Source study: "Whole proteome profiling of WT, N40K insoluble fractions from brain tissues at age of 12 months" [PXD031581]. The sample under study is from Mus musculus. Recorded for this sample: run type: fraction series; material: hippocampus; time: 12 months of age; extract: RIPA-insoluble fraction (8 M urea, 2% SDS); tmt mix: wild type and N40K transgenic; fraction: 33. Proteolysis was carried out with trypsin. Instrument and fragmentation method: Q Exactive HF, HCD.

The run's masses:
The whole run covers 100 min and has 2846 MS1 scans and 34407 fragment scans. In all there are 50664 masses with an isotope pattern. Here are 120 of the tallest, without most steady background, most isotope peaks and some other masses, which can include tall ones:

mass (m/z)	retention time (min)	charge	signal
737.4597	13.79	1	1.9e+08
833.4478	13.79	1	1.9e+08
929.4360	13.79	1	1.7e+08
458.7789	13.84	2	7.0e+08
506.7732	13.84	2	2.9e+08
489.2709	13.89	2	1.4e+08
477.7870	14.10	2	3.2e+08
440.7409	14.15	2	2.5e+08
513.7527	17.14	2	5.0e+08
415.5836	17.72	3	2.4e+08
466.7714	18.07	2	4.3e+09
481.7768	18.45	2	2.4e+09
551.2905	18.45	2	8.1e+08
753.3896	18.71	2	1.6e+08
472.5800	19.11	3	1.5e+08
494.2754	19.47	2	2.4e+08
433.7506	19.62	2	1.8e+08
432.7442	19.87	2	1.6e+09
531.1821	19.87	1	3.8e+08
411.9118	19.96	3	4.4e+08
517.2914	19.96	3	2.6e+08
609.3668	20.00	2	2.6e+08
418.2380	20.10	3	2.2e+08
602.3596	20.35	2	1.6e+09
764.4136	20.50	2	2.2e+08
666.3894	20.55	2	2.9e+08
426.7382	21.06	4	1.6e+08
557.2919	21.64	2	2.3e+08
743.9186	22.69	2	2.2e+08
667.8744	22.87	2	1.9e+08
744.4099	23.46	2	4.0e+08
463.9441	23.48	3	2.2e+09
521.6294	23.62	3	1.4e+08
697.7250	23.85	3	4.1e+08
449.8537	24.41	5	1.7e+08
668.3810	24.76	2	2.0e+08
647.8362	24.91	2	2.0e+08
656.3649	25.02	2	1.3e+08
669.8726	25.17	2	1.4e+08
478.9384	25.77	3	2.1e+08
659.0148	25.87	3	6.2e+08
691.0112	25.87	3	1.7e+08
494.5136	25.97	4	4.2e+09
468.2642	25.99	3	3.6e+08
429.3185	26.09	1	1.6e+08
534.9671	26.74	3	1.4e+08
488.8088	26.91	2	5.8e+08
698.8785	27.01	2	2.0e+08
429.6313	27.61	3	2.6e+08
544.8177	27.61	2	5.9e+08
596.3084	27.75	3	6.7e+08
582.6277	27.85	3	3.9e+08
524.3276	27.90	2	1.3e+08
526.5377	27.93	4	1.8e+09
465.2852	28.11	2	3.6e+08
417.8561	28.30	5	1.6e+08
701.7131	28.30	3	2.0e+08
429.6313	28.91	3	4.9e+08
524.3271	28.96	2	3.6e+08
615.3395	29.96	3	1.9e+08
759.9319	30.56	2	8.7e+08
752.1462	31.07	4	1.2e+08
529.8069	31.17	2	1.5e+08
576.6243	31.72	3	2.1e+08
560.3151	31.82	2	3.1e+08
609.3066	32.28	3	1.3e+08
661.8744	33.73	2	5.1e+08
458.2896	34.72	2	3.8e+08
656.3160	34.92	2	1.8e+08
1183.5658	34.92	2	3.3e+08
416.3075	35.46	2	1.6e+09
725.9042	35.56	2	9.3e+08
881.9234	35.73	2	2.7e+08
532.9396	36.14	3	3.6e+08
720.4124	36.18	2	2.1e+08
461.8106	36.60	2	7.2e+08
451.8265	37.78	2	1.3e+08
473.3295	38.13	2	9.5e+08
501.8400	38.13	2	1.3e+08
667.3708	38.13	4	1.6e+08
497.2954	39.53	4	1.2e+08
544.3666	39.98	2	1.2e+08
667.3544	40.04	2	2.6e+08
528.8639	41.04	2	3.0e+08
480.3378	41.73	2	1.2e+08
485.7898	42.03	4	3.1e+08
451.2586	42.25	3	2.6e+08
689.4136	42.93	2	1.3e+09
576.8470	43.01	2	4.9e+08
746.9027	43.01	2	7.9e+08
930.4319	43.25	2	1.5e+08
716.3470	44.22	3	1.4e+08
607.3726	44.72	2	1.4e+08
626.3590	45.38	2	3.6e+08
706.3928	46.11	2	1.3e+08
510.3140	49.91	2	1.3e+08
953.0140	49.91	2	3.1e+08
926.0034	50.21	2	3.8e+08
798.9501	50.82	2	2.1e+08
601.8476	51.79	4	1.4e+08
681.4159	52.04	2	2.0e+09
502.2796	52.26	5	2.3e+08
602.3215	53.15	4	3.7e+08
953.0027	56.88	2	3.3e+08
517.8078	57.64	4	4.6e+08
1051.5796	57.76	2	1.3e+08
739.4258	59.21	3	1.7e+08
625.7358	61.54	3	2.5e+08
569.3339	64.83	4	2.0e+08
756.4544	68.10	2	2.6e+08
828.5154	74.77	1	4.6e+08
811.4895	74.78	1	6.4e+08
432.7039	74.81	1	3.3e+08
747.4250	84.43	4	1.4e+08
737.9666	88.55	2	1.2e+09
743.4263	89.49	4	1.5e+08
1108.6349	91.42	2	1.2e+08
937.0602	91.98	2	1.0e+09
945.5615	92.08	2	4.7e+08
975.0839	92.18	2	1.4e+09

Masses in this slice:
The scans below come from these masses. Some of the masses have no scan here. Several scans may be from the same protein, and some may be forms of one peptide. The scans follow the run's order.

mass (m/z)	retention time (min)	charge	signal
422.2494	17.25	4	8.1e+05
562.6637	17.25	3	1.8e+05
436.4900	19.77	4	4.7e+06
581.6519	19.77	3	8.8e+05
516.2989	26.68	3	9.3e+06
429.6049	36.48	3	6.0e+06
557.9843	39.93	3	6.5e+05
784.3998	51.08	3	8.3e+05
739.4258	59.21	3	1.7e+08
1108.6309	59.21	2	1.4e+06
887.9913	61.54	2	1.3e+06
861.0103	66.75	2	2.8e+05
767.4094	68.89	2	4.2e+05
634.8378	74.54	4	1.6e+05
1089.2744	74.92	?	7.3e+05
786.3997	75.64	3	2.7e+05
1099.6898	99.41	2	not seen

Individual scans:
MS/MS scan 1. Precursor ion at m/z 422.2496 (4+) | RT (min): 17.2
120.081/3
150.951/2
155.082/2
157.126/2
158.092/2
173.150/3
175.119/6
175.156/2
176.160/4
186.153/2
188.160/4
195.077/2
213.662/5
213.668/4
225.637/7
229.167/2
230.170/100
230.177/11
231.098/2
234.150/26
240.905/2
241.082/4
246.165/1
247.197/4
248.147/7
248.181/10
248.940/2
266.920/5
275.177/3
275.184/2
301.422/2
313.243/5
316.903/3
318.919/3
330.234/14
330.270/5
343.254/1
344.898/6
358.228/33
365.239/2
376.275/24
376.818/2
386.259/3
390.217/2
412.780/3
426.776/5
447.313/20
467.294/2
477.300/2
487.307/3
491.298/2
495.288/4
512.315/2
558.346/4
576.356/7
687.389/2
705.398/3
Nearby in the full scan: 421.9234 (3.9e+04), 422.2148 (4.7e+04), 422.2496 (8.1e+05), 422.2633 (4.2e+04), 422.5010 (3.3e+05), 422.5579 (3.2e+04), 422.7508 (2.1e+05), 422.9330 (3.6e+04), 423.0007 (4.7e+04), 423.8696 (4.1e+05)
Peaks accounted for: y1 (376.275), y2 (447.313), y3 (576.356), y4 (705.398), b1 (358.228), b2 (495.288), b2++ (248.147), b3++ (426.776), b4++ (491.298), y3-H2O (558.346), y4-H2O (687.389), a1 (330.234), a2 (467.294), cleaved tag (230.170)
Interpretation: [TMT6plex]-QHK[TMT6plex]EEEAK[TMT6plex]
Chance of being right: 0.99
Protein: Neuronal tyrosine-phosphorylated phosphoinositide-3-kinase adapter 1 (Nyap1, Q6PFX7)

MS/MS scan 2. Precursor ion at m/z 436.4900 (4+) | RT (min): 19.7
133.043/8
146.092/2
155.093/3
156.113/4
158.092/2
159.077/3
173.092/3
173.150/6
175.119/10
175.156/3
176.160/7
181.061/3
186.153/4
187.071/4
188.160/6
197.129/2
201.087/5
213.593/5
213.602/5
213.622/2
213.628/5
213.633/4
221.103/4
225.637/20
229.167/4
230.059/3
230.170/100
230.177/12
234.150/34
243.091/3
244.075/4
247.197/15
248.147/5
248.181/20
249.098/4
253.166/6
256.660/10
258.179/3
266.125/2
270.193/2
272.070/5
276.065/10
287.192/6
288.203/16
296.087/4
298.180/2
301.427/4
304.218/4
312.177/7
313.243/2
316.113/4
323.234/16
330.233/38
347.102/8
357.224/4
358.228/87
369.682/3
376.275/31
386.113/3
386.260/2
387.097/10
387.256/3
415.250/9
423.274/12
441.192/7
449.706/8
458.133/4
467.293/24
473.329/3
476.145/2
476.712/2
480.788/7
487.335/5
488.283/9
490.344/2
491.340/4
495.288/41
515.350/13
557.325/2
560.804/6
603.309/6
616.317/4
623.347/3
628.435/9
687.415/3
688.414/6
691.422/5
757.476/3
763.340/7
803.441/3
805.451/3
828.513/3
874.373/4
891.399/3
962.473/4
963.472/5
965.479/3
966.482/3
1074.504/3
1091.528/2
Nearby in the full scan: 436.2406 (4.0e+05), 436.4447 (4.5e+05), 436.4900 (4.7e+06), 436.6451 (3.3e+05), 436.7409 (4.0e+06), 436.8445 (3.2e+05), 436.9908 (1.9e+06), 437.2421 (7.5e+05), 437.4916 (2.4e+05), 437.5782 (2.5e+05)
Peaks accounted for: y1 (376.275), y3++ (323.234), y5++ (423.274), y6++ (480.788), y7++ (560.804), b1 (358.228), b2 (495.288), b2++ (248.147), b3 (623.347), b3++ (312.177), b5++ (449.706), y2-NH3 (515.350), y2-NH3++ (258.179), y3-NH3 (628.435), y4-NH3 (757.476), y5-NH3 (828.513), y8-NH3++ (616.317), b5-NH3++ (441.192), b6-NH3++ (476.712), a1 (330.233), a2 (467.293), internal DAE (316.113), internal C[Carbamidomethyl]DA (347.102), internal C[Carbamidomethyl]DAE (476.145), C(cam) immonium (133.043), cleaved tag (230.170)
Interpretation: [TMT6plex]-QHQC[Carbamidomethyl]DAELRK[TMT6plex]
Chance of being right: 0.99
Protein: Voltage-dependent N-type calcium channel subunit alpha-1B (Cacna1b, O55017)

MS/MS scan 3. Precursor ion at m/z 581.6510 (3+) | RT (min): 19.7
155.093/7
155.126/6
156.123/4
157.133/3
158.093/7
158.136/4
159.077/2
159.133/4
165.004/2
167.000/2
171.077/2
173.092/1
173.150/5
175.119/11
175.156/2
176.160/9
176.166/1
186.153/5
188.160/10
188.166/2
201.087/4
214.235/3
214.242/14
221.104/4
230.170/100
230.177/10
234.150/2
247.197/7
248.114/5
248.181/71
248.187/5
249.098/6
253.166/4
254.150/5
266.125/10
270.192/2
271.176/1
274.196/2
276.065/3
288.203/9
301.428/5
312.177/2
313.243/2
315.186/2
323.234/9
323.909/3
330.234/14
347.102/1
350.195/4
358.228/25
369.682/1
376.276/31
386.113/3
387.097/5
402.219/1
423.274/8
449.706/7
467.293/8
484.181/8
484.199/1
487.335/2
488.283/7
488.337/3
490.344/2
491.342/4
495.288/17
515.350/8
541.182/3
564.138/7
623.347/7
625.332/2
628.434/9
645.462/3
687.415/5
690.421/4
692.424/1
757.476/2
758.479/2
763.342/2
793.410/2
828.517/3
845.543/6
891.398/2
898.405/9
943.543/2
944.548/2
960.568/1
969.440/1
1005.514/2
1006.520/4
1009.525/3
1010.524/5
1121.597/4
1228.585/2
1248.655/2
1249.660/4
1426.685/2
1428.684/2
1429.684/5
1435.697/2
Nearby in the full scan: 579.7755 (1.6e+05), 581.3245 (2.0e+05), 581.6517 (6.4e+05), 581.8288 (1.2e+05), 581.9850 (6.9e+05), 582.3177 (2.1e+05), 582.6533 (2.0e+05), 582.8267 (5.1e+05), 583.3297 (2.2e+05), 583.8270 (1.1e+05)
The same neutral mass as scan 2, in a different charge state and at about the same time. Recurring here: that scan's b1, b2, b3, b3++, b5++, y1, y3++ and y5++.
Peaks accounted for: y1 (376.276), y3 (645.462), y3++ (323.234), y5 (845.543), y5++ (423.274), y6 (960.568), y8 (1248.655), b1 (358.228), b2 (495.288), b3 (623.347), b3++ (312.177), b5 (898.405), b5++ (449.706), b6 (969.440), y2-NH3 (515.350), y3-NH3 (628.434), y4-NH3 (757.476), y5-NH3 (828.517), y6-NH3 (943.543), a1 (330.234), a2 (467.293), internal C[Carbamidomethyl]DA (347.102), internal HQC[Carbamidomethyl]D (541.182), cleaved tag (230.170), y6-NH3 13C (944.548)
Interpretation: [TMT6plex]-QHQC[Carbamidomethyl]DAELRK[TMT6plex]
Chance of being right: 0.99
Protein: Voltage-dependent N-type calcium channel subunit alpha-1B (Cacna1b, O55017)

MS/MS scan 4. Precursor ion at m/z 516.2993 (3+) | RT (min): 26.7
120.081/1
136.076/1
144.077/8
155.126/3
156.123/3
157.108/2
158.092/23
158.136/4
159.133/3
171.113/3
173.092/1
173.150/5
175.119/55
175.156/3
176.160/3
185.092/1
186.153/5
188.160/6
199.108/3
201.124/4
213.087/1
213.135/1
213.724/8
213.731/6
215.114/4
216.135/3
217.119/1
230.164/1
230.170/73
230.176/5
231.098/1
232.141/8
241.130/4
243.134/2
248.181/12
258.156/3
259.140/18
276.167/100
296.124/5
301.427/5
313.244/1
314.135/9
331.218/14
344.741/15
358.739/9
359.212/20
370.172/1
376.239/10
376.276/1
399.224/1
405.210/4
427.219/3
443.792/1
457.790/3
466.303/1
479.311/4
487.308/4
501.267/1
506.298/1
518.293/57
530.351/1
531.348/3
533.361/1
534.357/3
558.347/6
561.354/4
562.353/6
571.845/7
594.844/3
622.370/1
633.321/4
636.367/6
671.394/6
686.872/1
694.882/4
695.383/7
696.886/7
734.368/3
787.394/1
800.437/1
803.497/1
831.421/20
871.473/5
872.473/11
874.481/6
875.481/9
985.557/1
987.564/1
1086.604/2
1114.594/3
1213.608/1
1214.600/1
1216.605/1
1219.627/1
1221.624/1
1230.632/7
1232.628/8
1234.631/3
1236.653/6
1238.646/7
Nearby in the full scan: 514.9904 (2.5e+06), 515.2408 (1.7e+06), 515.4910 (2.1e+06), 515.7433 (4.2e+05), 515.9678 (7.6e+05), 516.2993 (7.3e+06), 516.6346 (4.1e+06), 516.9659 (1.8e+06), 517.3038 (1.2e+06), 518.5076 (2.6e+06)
Peaks accounted for: y1 (175.119), y2 (276.167), y3 (405.210), y4 (518.293), y5 (633.321), y6 (734.368), y7 (831.421), y8++ (594.844), b1 (359.212), b2++ (358.739), b4++ (457.790), b6++ (571.845), b7++ (636.367), y1-H2O (157.108), y1-NH3 (158.092), y2-H2O (258.156), y2-NH3 (259.140), y4-NH3 (501.267), b5-H2O++ (506.298), a1 (331.218), internal PT-CO (171.113), internal PT (199.108), internal ET-H2O (213.087), internal ET (231.098), internal LE (243.134), internal PTD-H2O (296.124), internal PTD (314.135), internal PTDL (427.219), internal K[TMT6plex]PTD (671.394), cleaved tag (230.170)
Interpretation: [TMT6plex]-EK[TMT6plex]PTDLETR
Chance of being right: 0.99
Protein: Neurofibromin (Nf1, Q04690)

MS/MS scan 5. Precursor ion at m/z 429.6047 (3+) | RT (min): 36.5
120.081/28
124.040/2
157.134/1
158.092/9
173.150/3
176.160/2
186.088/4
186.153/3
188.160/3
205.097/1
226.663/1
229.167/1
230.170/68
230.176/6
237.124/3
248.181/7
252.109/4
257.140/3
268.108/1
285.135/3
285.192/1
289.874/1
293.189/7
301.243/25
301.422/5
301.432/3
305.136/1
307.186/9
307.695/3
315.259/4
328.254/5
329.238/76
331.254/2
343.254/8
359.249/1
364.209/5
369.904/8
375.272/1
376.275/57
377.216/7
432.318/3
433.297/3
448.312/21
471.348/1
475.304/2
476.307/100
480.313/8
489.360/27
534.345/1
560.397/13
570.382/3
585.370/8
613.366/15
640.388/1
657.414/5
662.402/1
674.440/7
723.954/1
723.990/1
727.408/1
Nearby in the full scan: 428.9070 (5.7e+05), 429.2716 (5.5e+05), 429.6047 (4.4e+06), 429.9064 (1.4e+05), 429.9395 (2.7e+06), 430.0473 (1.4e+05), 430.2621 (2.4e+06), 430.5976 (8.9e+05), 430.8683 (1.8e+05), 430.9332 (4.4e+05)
Peaks accounted for: y1 (376.275), y2 (489.360), y3 (560.397), y4 (674.440), b1 (329.238), b2 (476.307), b3 (613.366), b3++ (307.186), b4 (727.408), b4++ (364.209), y1-NH3 (359.249), y2-H2O (471.348), y4-NH3 (657.414), a1 (301.243), a2 (448.312), a3 (585.370), internal NA-CO (158.092), internal NA (186.088), internal HN (252.109), internal FH-CO (257.140), internal FH (285.135), F immonium (120.081), cleaved tag (230.170)
Interpretation: [TMT6plex]-VFHNALK[TMT6plex]
Chance of being right: 0.99
Protein: Neurofibromin (Nf1, Q04690)

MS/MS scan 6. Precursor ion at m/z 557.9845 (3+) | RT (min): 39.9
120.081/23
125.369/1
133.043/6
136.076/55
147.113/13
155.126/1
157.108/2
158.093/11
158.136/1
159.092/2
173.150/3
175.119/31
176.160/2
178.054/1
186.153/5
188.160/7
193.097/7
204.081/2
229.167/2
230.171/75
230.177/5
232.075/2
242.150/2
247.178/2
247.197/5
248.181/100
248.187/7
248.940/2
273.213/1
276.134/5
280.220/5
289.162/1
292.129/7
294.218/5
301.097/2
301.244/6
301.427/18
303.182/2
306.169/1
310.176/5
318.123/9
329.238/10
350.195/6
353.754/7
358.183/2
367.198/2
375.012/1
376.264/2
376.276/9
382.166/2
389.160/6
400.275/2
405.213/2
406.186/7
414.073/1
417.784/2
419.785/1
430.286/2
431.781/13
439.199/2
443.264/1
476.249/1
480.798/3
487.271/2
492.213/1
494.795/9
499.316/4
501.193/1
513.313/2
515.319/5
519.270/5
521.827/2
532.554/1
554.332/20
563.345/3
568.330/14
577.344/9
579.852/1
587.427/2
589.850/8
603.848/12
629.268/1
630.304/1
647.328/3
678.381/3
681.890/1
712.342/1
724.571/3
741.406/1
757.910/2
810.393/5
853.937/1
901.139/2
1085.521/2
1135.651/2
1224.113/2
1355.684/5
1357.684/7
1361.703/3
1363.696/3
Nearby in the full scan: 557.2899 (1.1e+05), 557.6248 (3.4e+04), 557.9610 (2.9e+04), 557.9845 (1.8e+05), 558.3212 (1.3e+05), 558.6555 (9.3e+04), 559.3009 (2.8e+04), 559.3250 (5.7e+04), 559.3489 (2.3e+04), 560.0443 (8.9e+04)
Peaks accounted for: y1 (175.119), y3 (406.186), y4 (519.270), y5 (647.328), y6 (810.393), y8 (1085.521), b1 (587.427), b1++ (294.218), b3++ (431.781), b4++ (513.313), b5++ (577.344), y1-H2O (157.108), y1-NH3 (158.093), y2-NH3 (318.123), y3-NH3 (389.160), y5-NH3 (630.304), internal YQL (405.213), internal FQY (439.199), internal YQLA (476.249), F immonium (120.081), C(cam) immonium (133.043), Y immonium (136.076), cleaved tag (230.171)
Interpretation: [TMT6plex]-K[TMT6plex]FQYQLAC[Carbamidomethyl]R
Chance of being right: 0.99
Protein: Transmembrane protein 209 (Tmem209, Q8BRG8)

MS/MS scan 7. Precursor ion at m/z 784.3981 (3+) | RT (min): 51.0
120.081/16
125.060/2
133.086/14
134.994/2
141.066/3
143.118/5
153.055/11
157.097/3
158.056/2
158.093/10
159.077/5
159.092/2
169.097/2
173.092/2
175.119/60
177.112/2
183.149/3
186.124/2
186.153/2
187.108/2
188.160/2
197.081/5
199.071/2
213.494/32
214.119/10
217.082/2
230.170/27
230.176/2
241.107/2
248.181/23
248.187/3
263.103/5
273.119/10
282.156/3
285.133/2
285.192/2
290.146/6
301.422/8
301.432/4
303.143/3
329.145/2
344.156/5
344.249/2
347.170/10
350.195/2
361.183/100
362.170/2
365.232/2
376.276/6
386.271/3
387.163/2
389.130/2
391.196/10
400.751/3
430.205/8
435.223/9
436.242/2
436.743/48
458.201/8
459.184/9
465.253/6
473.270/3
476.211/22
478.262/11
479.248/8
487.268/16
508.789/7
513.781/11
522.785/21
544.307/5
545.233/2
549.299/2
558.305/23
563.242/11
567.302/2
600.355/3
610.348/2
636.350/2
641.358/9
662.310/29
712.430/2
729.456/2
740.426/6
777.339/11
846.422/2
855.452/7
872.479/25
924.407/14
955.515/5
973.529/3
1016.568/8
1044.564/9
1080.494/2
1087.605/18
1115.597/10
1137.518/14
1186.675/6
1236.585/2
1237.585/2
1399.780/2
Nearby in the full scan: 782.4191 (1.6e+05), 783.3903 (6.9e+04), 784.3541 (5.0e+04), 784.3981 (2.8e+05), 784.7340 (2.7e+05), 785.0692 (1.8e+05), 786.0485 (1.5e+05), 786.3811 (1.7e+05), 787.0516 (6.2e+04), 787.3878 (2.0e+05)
Peaks accounted for: y1 (175.119), y2 (290.146), y3 (361.183), y4 (476.211), y5 (563.242), y6 (662.310), y7 (777.339), y8 (924.407), y10 (1080.494), y11 (1137.518), y12 (1236.585), b1 (386.271), b7 (872.479), b7++ (436.743), b8 (973.529), b8++ (487.268), b9 (1044.564), b9++ (522.785), b10 (1115.597), b10++ (558.305), b12++ (636.350), y1-NH3 (158.093), y2-NH3 (273.119), y3-NH3 (344.156), y4-H2O (458.201), y4-NH3 (459.184), y5-H2O (545.233), b5-NH3 (641.358), b6-NH3 (740.426), b7-NH3 (855.452), b8-H2O (955.515), b8-H2O++ (478.262), b9-H2O++ (513.781), b10-H2O++ (549.299), a9 (1016.568), a10 (1087.605), internal GT-H2O (141.066), internal GV (157.097), internal GT (159.077), internal VS-H2O (169.097), internal TA (173.092), internal VS (187.108), internal DT-H2O (199.071), internal GGV (214.119), internal DT (217.082), internal FD (263.103), internal GGVD (329.145), internal VFD (362.170), internal SN[Deamidated]AD (389.130), F immonium (120.081), cleaved tag (230.170), y12 13C (1237.585)
Interpretation: [TMT6plex]-RGTGGVDTAAVGGVFDVSN[Deamidated]ADR
Chance of being right: 0.99
Protein: Creatine kinase B-type (Ckb, Q04447)

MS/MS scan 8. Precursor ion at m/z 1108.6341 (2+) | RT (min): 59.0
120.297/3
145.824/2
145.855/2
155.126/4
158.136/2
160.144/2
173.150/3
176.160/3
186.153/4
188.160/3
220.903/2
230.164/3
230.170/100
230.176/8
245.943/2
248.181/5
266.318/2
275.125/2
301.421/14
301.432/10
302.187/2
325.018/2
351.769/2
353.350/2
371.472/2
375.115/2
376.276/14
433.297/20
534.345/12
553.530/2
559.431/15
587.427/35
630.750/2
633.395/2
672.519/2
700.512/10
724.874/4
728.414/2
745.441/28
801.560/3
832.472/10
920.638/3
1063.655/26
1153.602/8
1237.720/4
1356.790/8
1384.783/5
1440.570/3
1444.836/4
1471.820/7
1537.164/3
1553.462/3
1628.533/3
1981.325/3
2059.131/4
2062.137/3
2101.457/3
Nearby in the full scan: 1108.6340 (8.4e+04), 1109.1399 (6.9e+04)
Peaks accounted for: y1 (376.276), y2 (433.297), y3 (534.345), y5 (745.441), y6 (832.472), y9 (1153.602), b1 (587.427), b2 (700.512), b3 (801.560), b5 (1063.655), b7 (1237.720), b8 (1384.783), b9 (1471.820), y5-NH3 (728.414), a1 (559.431), a2 (672.519), a8 (1356.790), cleaved tag (230.170)
Interpretation: [TMT6plex]-K[TMT6plex]LTFDSSFSPNTGK[TMT6plex]
Chance of being right: 0.99
Protein: Non-selective voltage-gated ion channel VDAC1 (Vdac1, Q60932)

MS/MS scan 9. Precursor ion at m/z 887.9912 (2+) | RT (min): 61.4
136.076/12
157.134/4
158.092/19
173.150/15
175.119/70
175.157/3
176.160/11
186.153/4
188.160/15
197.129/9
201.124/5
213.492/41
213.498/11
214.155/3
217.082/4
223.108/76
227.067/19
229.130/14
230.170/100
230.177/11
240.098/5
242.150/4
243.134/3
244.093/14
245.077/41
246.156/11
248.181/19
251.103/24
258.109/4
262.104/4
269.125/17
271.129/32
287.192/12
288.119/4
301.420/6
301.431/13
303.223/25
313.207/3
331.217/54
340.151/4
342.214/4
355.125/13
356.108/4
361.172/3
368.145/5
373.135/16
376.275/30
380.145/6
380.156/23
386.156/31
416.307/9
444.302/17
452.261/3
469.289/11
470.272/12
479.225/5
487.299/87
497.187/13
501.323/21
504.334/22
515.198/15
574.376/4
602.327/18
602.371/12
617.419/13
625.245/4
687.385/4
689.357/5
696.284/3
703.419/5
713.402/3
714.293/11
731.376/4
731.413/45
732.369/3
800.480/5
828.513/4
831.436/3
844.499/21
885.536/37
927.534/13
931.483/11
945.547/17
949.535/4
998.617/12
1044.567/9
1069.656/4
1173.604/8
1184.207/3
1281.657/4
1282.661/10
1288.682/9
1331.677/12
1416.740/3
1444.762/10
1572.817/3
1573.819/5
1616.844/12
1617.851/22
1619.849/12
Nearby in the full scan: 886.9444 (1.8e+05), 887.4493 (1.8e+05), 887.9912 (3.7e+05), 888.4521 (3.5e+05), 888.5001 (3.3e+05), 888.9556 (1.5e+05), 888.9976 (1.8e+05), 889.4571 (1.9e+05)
Peaks accounted for: y1 (175.119), y2 (246.156), y4 (487.299), y5 (602.327), y8 (931.483), y9 (1044.567), y10 (1173.604), y12 (1331.677), y13 (1444.762), b1 (331.217), b2 (444.302), b3 (501.323), b4 (602.371), b5 (731.413), b6 (844.499), b7 (945.547), b10 (1288.682), b11 (1416.740), y1-NH3 (158.092), y2-NH3 (229.130), y3-NH3 (342.214), y4-H2O (469.289), y4-NH3 (470.272), b5-H2O (713.402), b7-H2O (927.534), a1 (303.223), a2 (416.307), a4 (574.376), a5 (703.419), internal GTE (288.119), internal EDQ-H2O (355.125), internal EDQ (373.135), cleaved tag (230.170)
Interpretation: [TMT6plex]-TLGTEITVEDQLAR
Chance of being right: 0.99
Protein: Non-selective voltage-gated ion channel VDAC1 (Vdac1, Q60932)

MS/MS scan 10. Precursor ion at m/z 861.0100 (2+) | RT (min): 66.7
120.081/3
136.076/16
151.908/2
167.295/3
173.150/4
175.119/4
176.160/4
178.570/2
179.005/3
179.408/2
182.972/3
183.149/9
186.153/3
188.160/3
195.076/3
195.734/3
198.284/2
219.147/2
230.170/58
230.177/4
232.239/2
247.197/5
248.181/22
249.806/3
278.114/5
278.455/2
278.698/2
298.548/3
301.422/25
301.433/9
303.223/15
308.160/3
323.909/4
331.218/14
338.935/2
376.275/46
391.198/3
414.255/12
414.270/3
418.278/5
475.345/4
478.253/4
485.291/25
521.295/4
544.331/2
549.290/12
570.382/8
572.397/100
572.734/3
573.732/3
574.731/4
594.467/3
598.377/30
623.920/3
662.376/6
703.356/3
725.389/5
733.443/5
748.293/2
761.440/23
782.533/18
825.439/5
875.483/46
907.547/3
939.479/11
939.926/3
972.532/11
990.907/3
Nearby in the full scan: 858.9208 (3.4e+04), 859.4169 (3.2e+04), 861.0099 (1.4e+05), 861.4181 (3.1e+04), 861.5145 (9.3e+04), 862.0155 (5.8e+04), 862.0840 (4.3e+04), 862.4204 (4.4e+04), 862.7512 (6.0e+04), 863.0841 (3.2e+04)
Peaks accounted for: y1 (376.275), y2 (475.345), y3 (572.397), y5 (782.533), b1 (331.218), b2 (478.253), b3 (549.290), b4 (662.376), b5 (825.439), b6 (939.479), b2-CH4SO (414.255), b3-CH4SO (485.291), b4-CH4SO (598.377), b5-CH4SO (761.440), b6-CH4SO (875.483), b7-CH4SO (972.532), a1 (303.223), a3 (521.295), internal LYN (391.198), Y immonium (136.076), cleaved tag (230.170)
Interpretation: [TMT6plex]-TM[Oxidation]ALYNPIPVK[TMT6plex]
Chance of being right: 0.99
Protein: Voltage-dependent N-type calcium channel subunit alpha-1B (Cacna1b, O55017)

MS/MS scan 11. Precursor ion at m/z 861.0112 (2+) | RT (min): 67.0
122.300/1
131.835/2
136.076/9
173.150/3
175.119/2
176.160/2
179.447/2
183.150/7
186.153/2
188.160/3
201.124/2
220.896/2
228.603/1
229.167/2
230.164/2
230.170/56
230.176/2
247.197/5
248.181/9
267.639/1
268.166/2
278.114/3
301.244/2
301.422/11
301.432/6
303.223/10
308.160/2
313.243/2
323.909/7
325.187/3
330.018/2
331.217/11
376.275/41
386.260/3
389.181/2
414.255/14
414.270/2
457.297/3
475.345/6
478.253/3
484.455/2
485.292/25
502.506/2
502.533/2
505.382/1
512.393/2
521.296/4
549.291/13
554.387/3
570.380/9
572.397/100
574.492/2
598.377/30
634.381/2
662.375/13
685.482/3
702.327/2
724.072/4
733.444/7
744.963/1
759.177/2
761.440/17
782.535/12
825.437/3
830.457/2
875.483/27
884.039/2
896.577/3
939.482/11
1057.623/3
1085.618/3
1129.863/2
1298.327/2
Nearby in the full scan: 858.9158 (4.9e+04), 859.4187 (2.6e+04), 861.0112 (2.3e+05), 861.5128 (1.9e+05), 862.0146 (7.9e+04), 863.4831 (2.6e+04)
The same precursor as scan 10 and at about the same time. Shared peaks include scan 10's b3, b4, b5, b6, y1, y2, y3 and y5.
Peaks accounted for: y1 (376.275), y2 (475.345), y3 (572.397), y4 (685.482), y5 (782.535), y6 (896.577), b1 (331.217), b2 (478.253), b3 (549.291), b4 (662.375), b5 (825.437), b6 (939.482), y3-H2O (554.387), b2-CH4SO (414.255), b3-CH4SO (485.292), b4-CH4SO (598.377), b5-CH4SO (761.440), b6-CH4SO (875.483), b8-CH4SO (1085.618), a1 (303.223), a3 (521.296), a4 (634.381), internal YN (278.114), internal NPI (325.187), Y immonium (136.076), cleaved tag (230.170)
Interpretation: [TMT6plex]-TM[Oxidation]ALYNPIPVK[TMT6plex]
Chance of being right: 0.99
Protein: Voltage-dependent N-type calcium channel subunit alpha-1B (Cacna1b, O55017)

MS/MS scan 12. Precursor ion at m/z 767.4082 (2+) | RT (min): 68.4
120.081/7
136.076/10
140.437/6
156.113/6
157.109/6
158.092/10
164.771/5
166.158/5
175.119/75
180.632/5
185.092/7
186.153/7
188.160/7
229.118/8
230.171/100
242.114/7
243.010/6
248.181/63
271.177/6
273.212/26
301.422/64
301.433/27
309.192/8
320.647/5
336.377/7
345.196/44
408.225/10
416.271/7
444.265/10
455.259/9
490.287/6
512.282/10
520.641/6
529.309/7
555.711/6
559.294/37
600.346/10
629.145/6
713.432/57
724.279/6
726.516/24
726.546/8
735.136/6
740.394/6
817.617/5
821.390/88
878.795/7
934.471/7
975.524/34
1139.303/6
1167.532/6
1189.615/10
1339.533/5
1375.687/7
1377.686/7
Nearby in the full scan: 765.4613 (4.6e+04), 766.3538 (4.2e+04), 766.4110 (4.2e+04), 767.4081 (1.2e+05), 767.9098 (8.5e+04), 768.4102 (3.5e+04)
Peaks accounted for: y1 (175.119), y5 (529.309), y6 (600.346), y7 (713.432), y9 (975.524), y11 (1189.615), b1 (345.196), b2 (444.265), b3 (559.294), b5 (821.390), b6 (934.471), y1-H2O (157.109), y1-NH3 (158.092), y2-NH3 (271.177), y4-NH3 (455.259), y5-NH3 (512.282), a2 (416.271), internal PS (185.092), internal DI (229.118), internal GPS (242.114), F immonium (120.081), cleaved tag (230.171)
Interpretation: [TMT6plex]-DVDFDIAGPSIR
Chance of being right: 0.99
Protein: Non-selective voltage-gated ion channel VDAC1 (Vdac1, Q60932)

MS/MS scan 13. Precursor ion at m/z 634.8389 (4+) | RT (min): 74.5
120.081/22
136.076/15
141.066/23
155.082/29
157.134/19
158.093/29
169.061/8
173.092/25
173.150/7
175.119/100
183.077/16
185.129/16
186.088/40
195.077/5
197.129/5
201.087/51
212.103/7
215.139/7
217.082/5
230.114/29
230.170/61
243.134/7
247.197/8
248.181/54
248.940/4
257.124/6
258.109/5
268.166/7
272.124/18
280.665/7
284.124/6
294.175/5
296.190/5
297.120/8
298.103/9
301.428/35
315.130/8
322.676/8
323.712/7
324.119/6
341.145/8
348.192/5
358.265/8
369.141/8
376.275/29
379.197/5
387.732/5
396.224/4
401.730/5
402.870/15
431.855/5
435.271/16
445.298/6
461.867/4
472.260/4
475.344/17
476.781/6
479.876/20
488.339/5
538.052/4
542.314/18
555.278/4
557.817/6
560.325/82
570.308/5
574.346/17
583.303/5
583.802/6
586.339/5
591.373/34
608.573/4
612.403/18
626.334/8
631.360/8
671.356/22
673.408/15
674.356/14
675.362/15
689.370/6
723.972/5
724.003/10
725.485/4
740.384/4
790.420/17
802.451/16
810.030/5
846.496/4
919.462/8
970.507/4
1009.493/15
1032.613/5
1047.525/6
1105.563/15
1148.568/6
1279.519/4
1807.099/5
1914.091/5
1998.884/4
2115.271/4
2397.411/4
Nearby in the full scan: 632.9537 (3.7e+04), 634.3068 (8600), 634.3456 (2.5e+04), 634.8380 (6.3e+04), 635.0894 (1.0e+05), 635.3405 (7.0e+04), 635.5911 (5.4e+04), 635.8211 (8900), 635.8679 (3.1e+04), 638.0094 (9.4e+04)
Peaks accounted for: y1 (175.119), y4 (591.373), y4++ (296.190), y9++ (583.303), y11++ (675.362), b1 (358.265), b2 (445.298), b3 (560.325), b3++ (280.665), b4 (673.408), b5 (802.451), b5++ (401.730), y1-NH3 (158.093), y4-NH3 (574.346), y5-NH3 (689.370), y6-NH3 (790.420), y7-NH3 (919.462), y8-NH3 (1047.525), y9-NH3 (1148.568), b3-H2O (542.314), b7-NH3 (970.507), internal ANA (257.124), internal AEA (272.124), internal EAN-H2O (297.120), internal EAN (315.130), F immonium (120.081), cleaved tag (230.170), y9++ 13C (583.802)
Interpretation: [TMT6plex]-KSDLEANAEALTQETDFLRR
Chance of being right: 0.98
Protein: Keratin, type II cuticular Hb6 (Krt86, P97861) (or a close relative), a common contaminant

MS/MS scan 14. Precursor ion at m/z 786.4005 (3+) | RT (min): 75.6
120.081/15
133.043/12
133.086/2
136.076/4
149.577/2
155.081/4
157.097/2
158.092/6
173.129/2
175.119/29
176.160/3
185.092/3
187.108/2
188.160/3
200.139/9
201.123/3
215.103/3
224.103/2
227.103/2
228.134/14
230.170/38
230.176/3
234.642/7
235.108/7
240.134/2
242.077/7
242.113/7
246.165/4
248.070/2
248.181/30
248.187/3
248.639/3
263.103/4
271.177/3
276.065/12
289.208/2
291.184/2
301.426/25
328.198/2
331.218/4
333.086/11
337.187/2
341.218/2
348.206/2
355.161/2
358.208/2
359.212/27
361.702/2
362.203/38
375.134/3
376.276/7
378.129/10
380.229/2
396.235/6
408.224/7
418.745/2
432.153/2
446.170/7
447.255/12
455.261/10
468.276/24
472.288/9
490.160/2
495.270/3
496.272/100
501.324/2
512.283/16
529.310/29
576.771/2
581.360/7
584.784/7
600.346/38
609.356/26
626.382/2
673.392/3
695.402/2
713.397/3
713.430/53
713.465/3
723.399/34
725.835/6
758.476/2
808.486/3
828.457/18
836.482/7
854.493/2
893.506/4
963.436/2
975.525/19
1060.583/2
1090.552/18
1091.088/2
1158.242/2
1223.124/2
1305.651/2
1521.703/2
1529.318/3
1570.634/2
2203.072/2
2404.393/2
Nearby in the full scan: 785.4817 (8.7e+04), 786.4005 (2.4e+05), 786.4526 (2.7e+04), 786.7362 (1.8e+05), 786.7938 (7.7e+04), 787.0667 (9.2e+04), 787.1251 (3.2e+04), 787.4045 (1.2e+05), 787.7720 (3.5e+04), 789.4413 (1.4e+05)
Relative to scan 12, this peptide measures about 823.38 Da heavier. Shared peaks include scan 12's y1, y5, y6, y7 and y9.
Peaks accounted for: y1 (175.119), y4 (472.288), y5 (529.310), y6 (600.346), y7 (713.430), y8 (828.457), y9 (975.525), y10 (1090.552), y14 (1521.703), b1 (359.212), b2 (496.272), b2++ (248.639), b3 (609.356), b4 (723.399), b4++ (362.203), b5 (836.482), b5++ (418.745), b6 (893.506), b6++ (447.255), b8++ (584.784), y1-NH3 (158.092), y2-NH3 (271.177), y3-NH3 (358.208), y4-NH3 (455.261), y4-NH3++ (228.134), y5-NH3 (512.283), a1 (331.218), a2 (468.276), a3 (581.360), a4 (695.402), a5 (808.486), internal GP (155.081), internal PS-CO (157.097), internal SI-CO (173.129), internal PS (185.092), internal DV-CO (187.108), internal SI (201.123), internal DV (215.103), internal GPS-H2O (224.103), internal DF-CO (235.108), internal GPS (242.113), internal C[Carbamidomethyl]D-CO (248.070), internal DF (263.103), internal C[Carbamidomethyl]D (276.065), internal GC[Carbamidomethyl]D (333.086), internal INL (341.218), internal C[Carbamidomethyl]DV (375.134), internal DFD (378.129), internal GC[Carbamidomethyl]DV (432.153), internal LGC[Carbamidomethyl]D (446.170), internal C[Carbamidomethyl]DVD (490.160), F immonium (120.081), C(cam) immonium (133.043), cleaved tag (230.170)
Interpretation: [TMT6plex]-EHINLGC[Carbamidomethyl]DVDFDIAGPSIR
Chance of being right: 0.99
Protein: Non-selective voltage-gated ion channel VDAC1 (Vdac1, Q60932)

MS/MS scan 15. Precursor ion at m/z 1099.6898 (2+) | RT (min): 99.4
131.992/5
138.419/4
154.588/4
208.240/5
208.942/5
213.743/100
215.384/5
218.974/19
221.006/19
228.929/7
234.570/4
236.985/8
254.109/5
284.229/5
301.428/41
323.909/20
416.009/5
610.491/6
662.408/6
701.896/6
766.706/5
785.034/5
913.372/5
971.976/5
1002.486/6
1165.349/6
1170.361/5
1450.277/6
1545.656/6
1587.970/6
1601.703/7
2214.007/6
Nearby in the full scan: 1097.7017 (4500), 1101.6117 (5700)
Peaks accounted for: none made
Interpretation: none found

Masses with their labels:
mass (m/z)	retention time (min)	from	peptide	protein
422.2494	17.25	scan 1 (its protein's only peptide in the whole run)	[TMT6plex]-QHK[TMT6plex]EEEAK[TMT6plex]	Nyap1 (rests on one peptide)
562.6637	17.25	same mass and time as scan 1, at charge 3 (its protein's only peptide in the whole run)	[TMT6plex]-QHK[TMT6plex]EEEAK[TMT6plex]	Nyap1 (rests on one peptide)
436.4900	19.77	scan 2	[TMT6plex]-QHQC[Carbamidomethyl]DAELRK[TMT6plex]	Cacna1b
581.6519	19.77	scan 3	[TMT6plex]-QHQC[Carbamidomethyl]DAELRK[TMT6plex]	Cacna1b
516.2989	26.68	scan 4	[TMT6plex]-EK[TMT6plex]PTDLETR	Nf1
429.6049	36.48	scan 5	[TMT6plex]-VFHNALK[TMT6plex]	Nf1
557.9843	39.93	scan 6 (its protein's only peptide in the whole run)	[TMT6plex]-K[TMT6plex]FQYQLAC[Carbamidomethyl]R	Tmem209 (rests on one peptide)
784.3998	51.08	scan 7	[TMT6plex]-RGTGGVDTAAVGGVFDVSN[Deamidated]ADR	Ckb
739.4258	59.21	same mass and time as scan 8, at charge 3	[TMT6plex]-K[TMT6plex]LTFDSSFSPNTGK[TMT6plex]	Vdac1
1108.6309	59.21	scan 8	[TMT6plex]-K[TMT6plex]LTFDSSFSPNTGK[TMT6plex]	Vdac1
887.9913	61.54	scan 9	[TMT6plex]-TLGTEITVEDQLAR	Vdac1
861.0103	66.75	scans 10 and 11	[TMT6plex]-TM[Oxidation]ALYNPIPVK[TMT6plex]	Cacna1b
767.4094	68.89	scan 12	[TMT6plex]-DVDFDIAGPSIR	Vdac1
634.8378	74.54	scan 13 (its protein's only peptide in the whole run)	[TMT6plex]-KSDLEANAEALTQETDFLRR	Krt86 (or a close relative), a contaminant (rests on one peptide)
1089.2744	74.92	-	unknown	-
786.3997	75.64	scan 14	[TMT6plex]-EHINLGC[Carbamidomethyl]DVDFDIAGPSIR	Vdac1
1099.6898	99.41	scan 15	unknown	-

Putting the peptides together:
- Scans 2, 3, 10 and 11: 2 peptides of Voltage-dependent N-type calcium channel subunit alpha-1B (Cacna1b, O55017). These scans cover residues 55-65 and 1805-1814 of its 2327 residues.
- Scans 4 and 5: 2 peptides of Neurofibromin (Nf1, Q04690). These scans cover residues 479-487 and 1741-1747 of its 2841 residues.
- Scans 8, 9, 12 and 14: 4 peptides of Non-selective voltage-gated ion channel VDAC1 (Vdac1, Q60932). These scans cover residues 93-106, 109-122 and 134-152 of its 296 residues.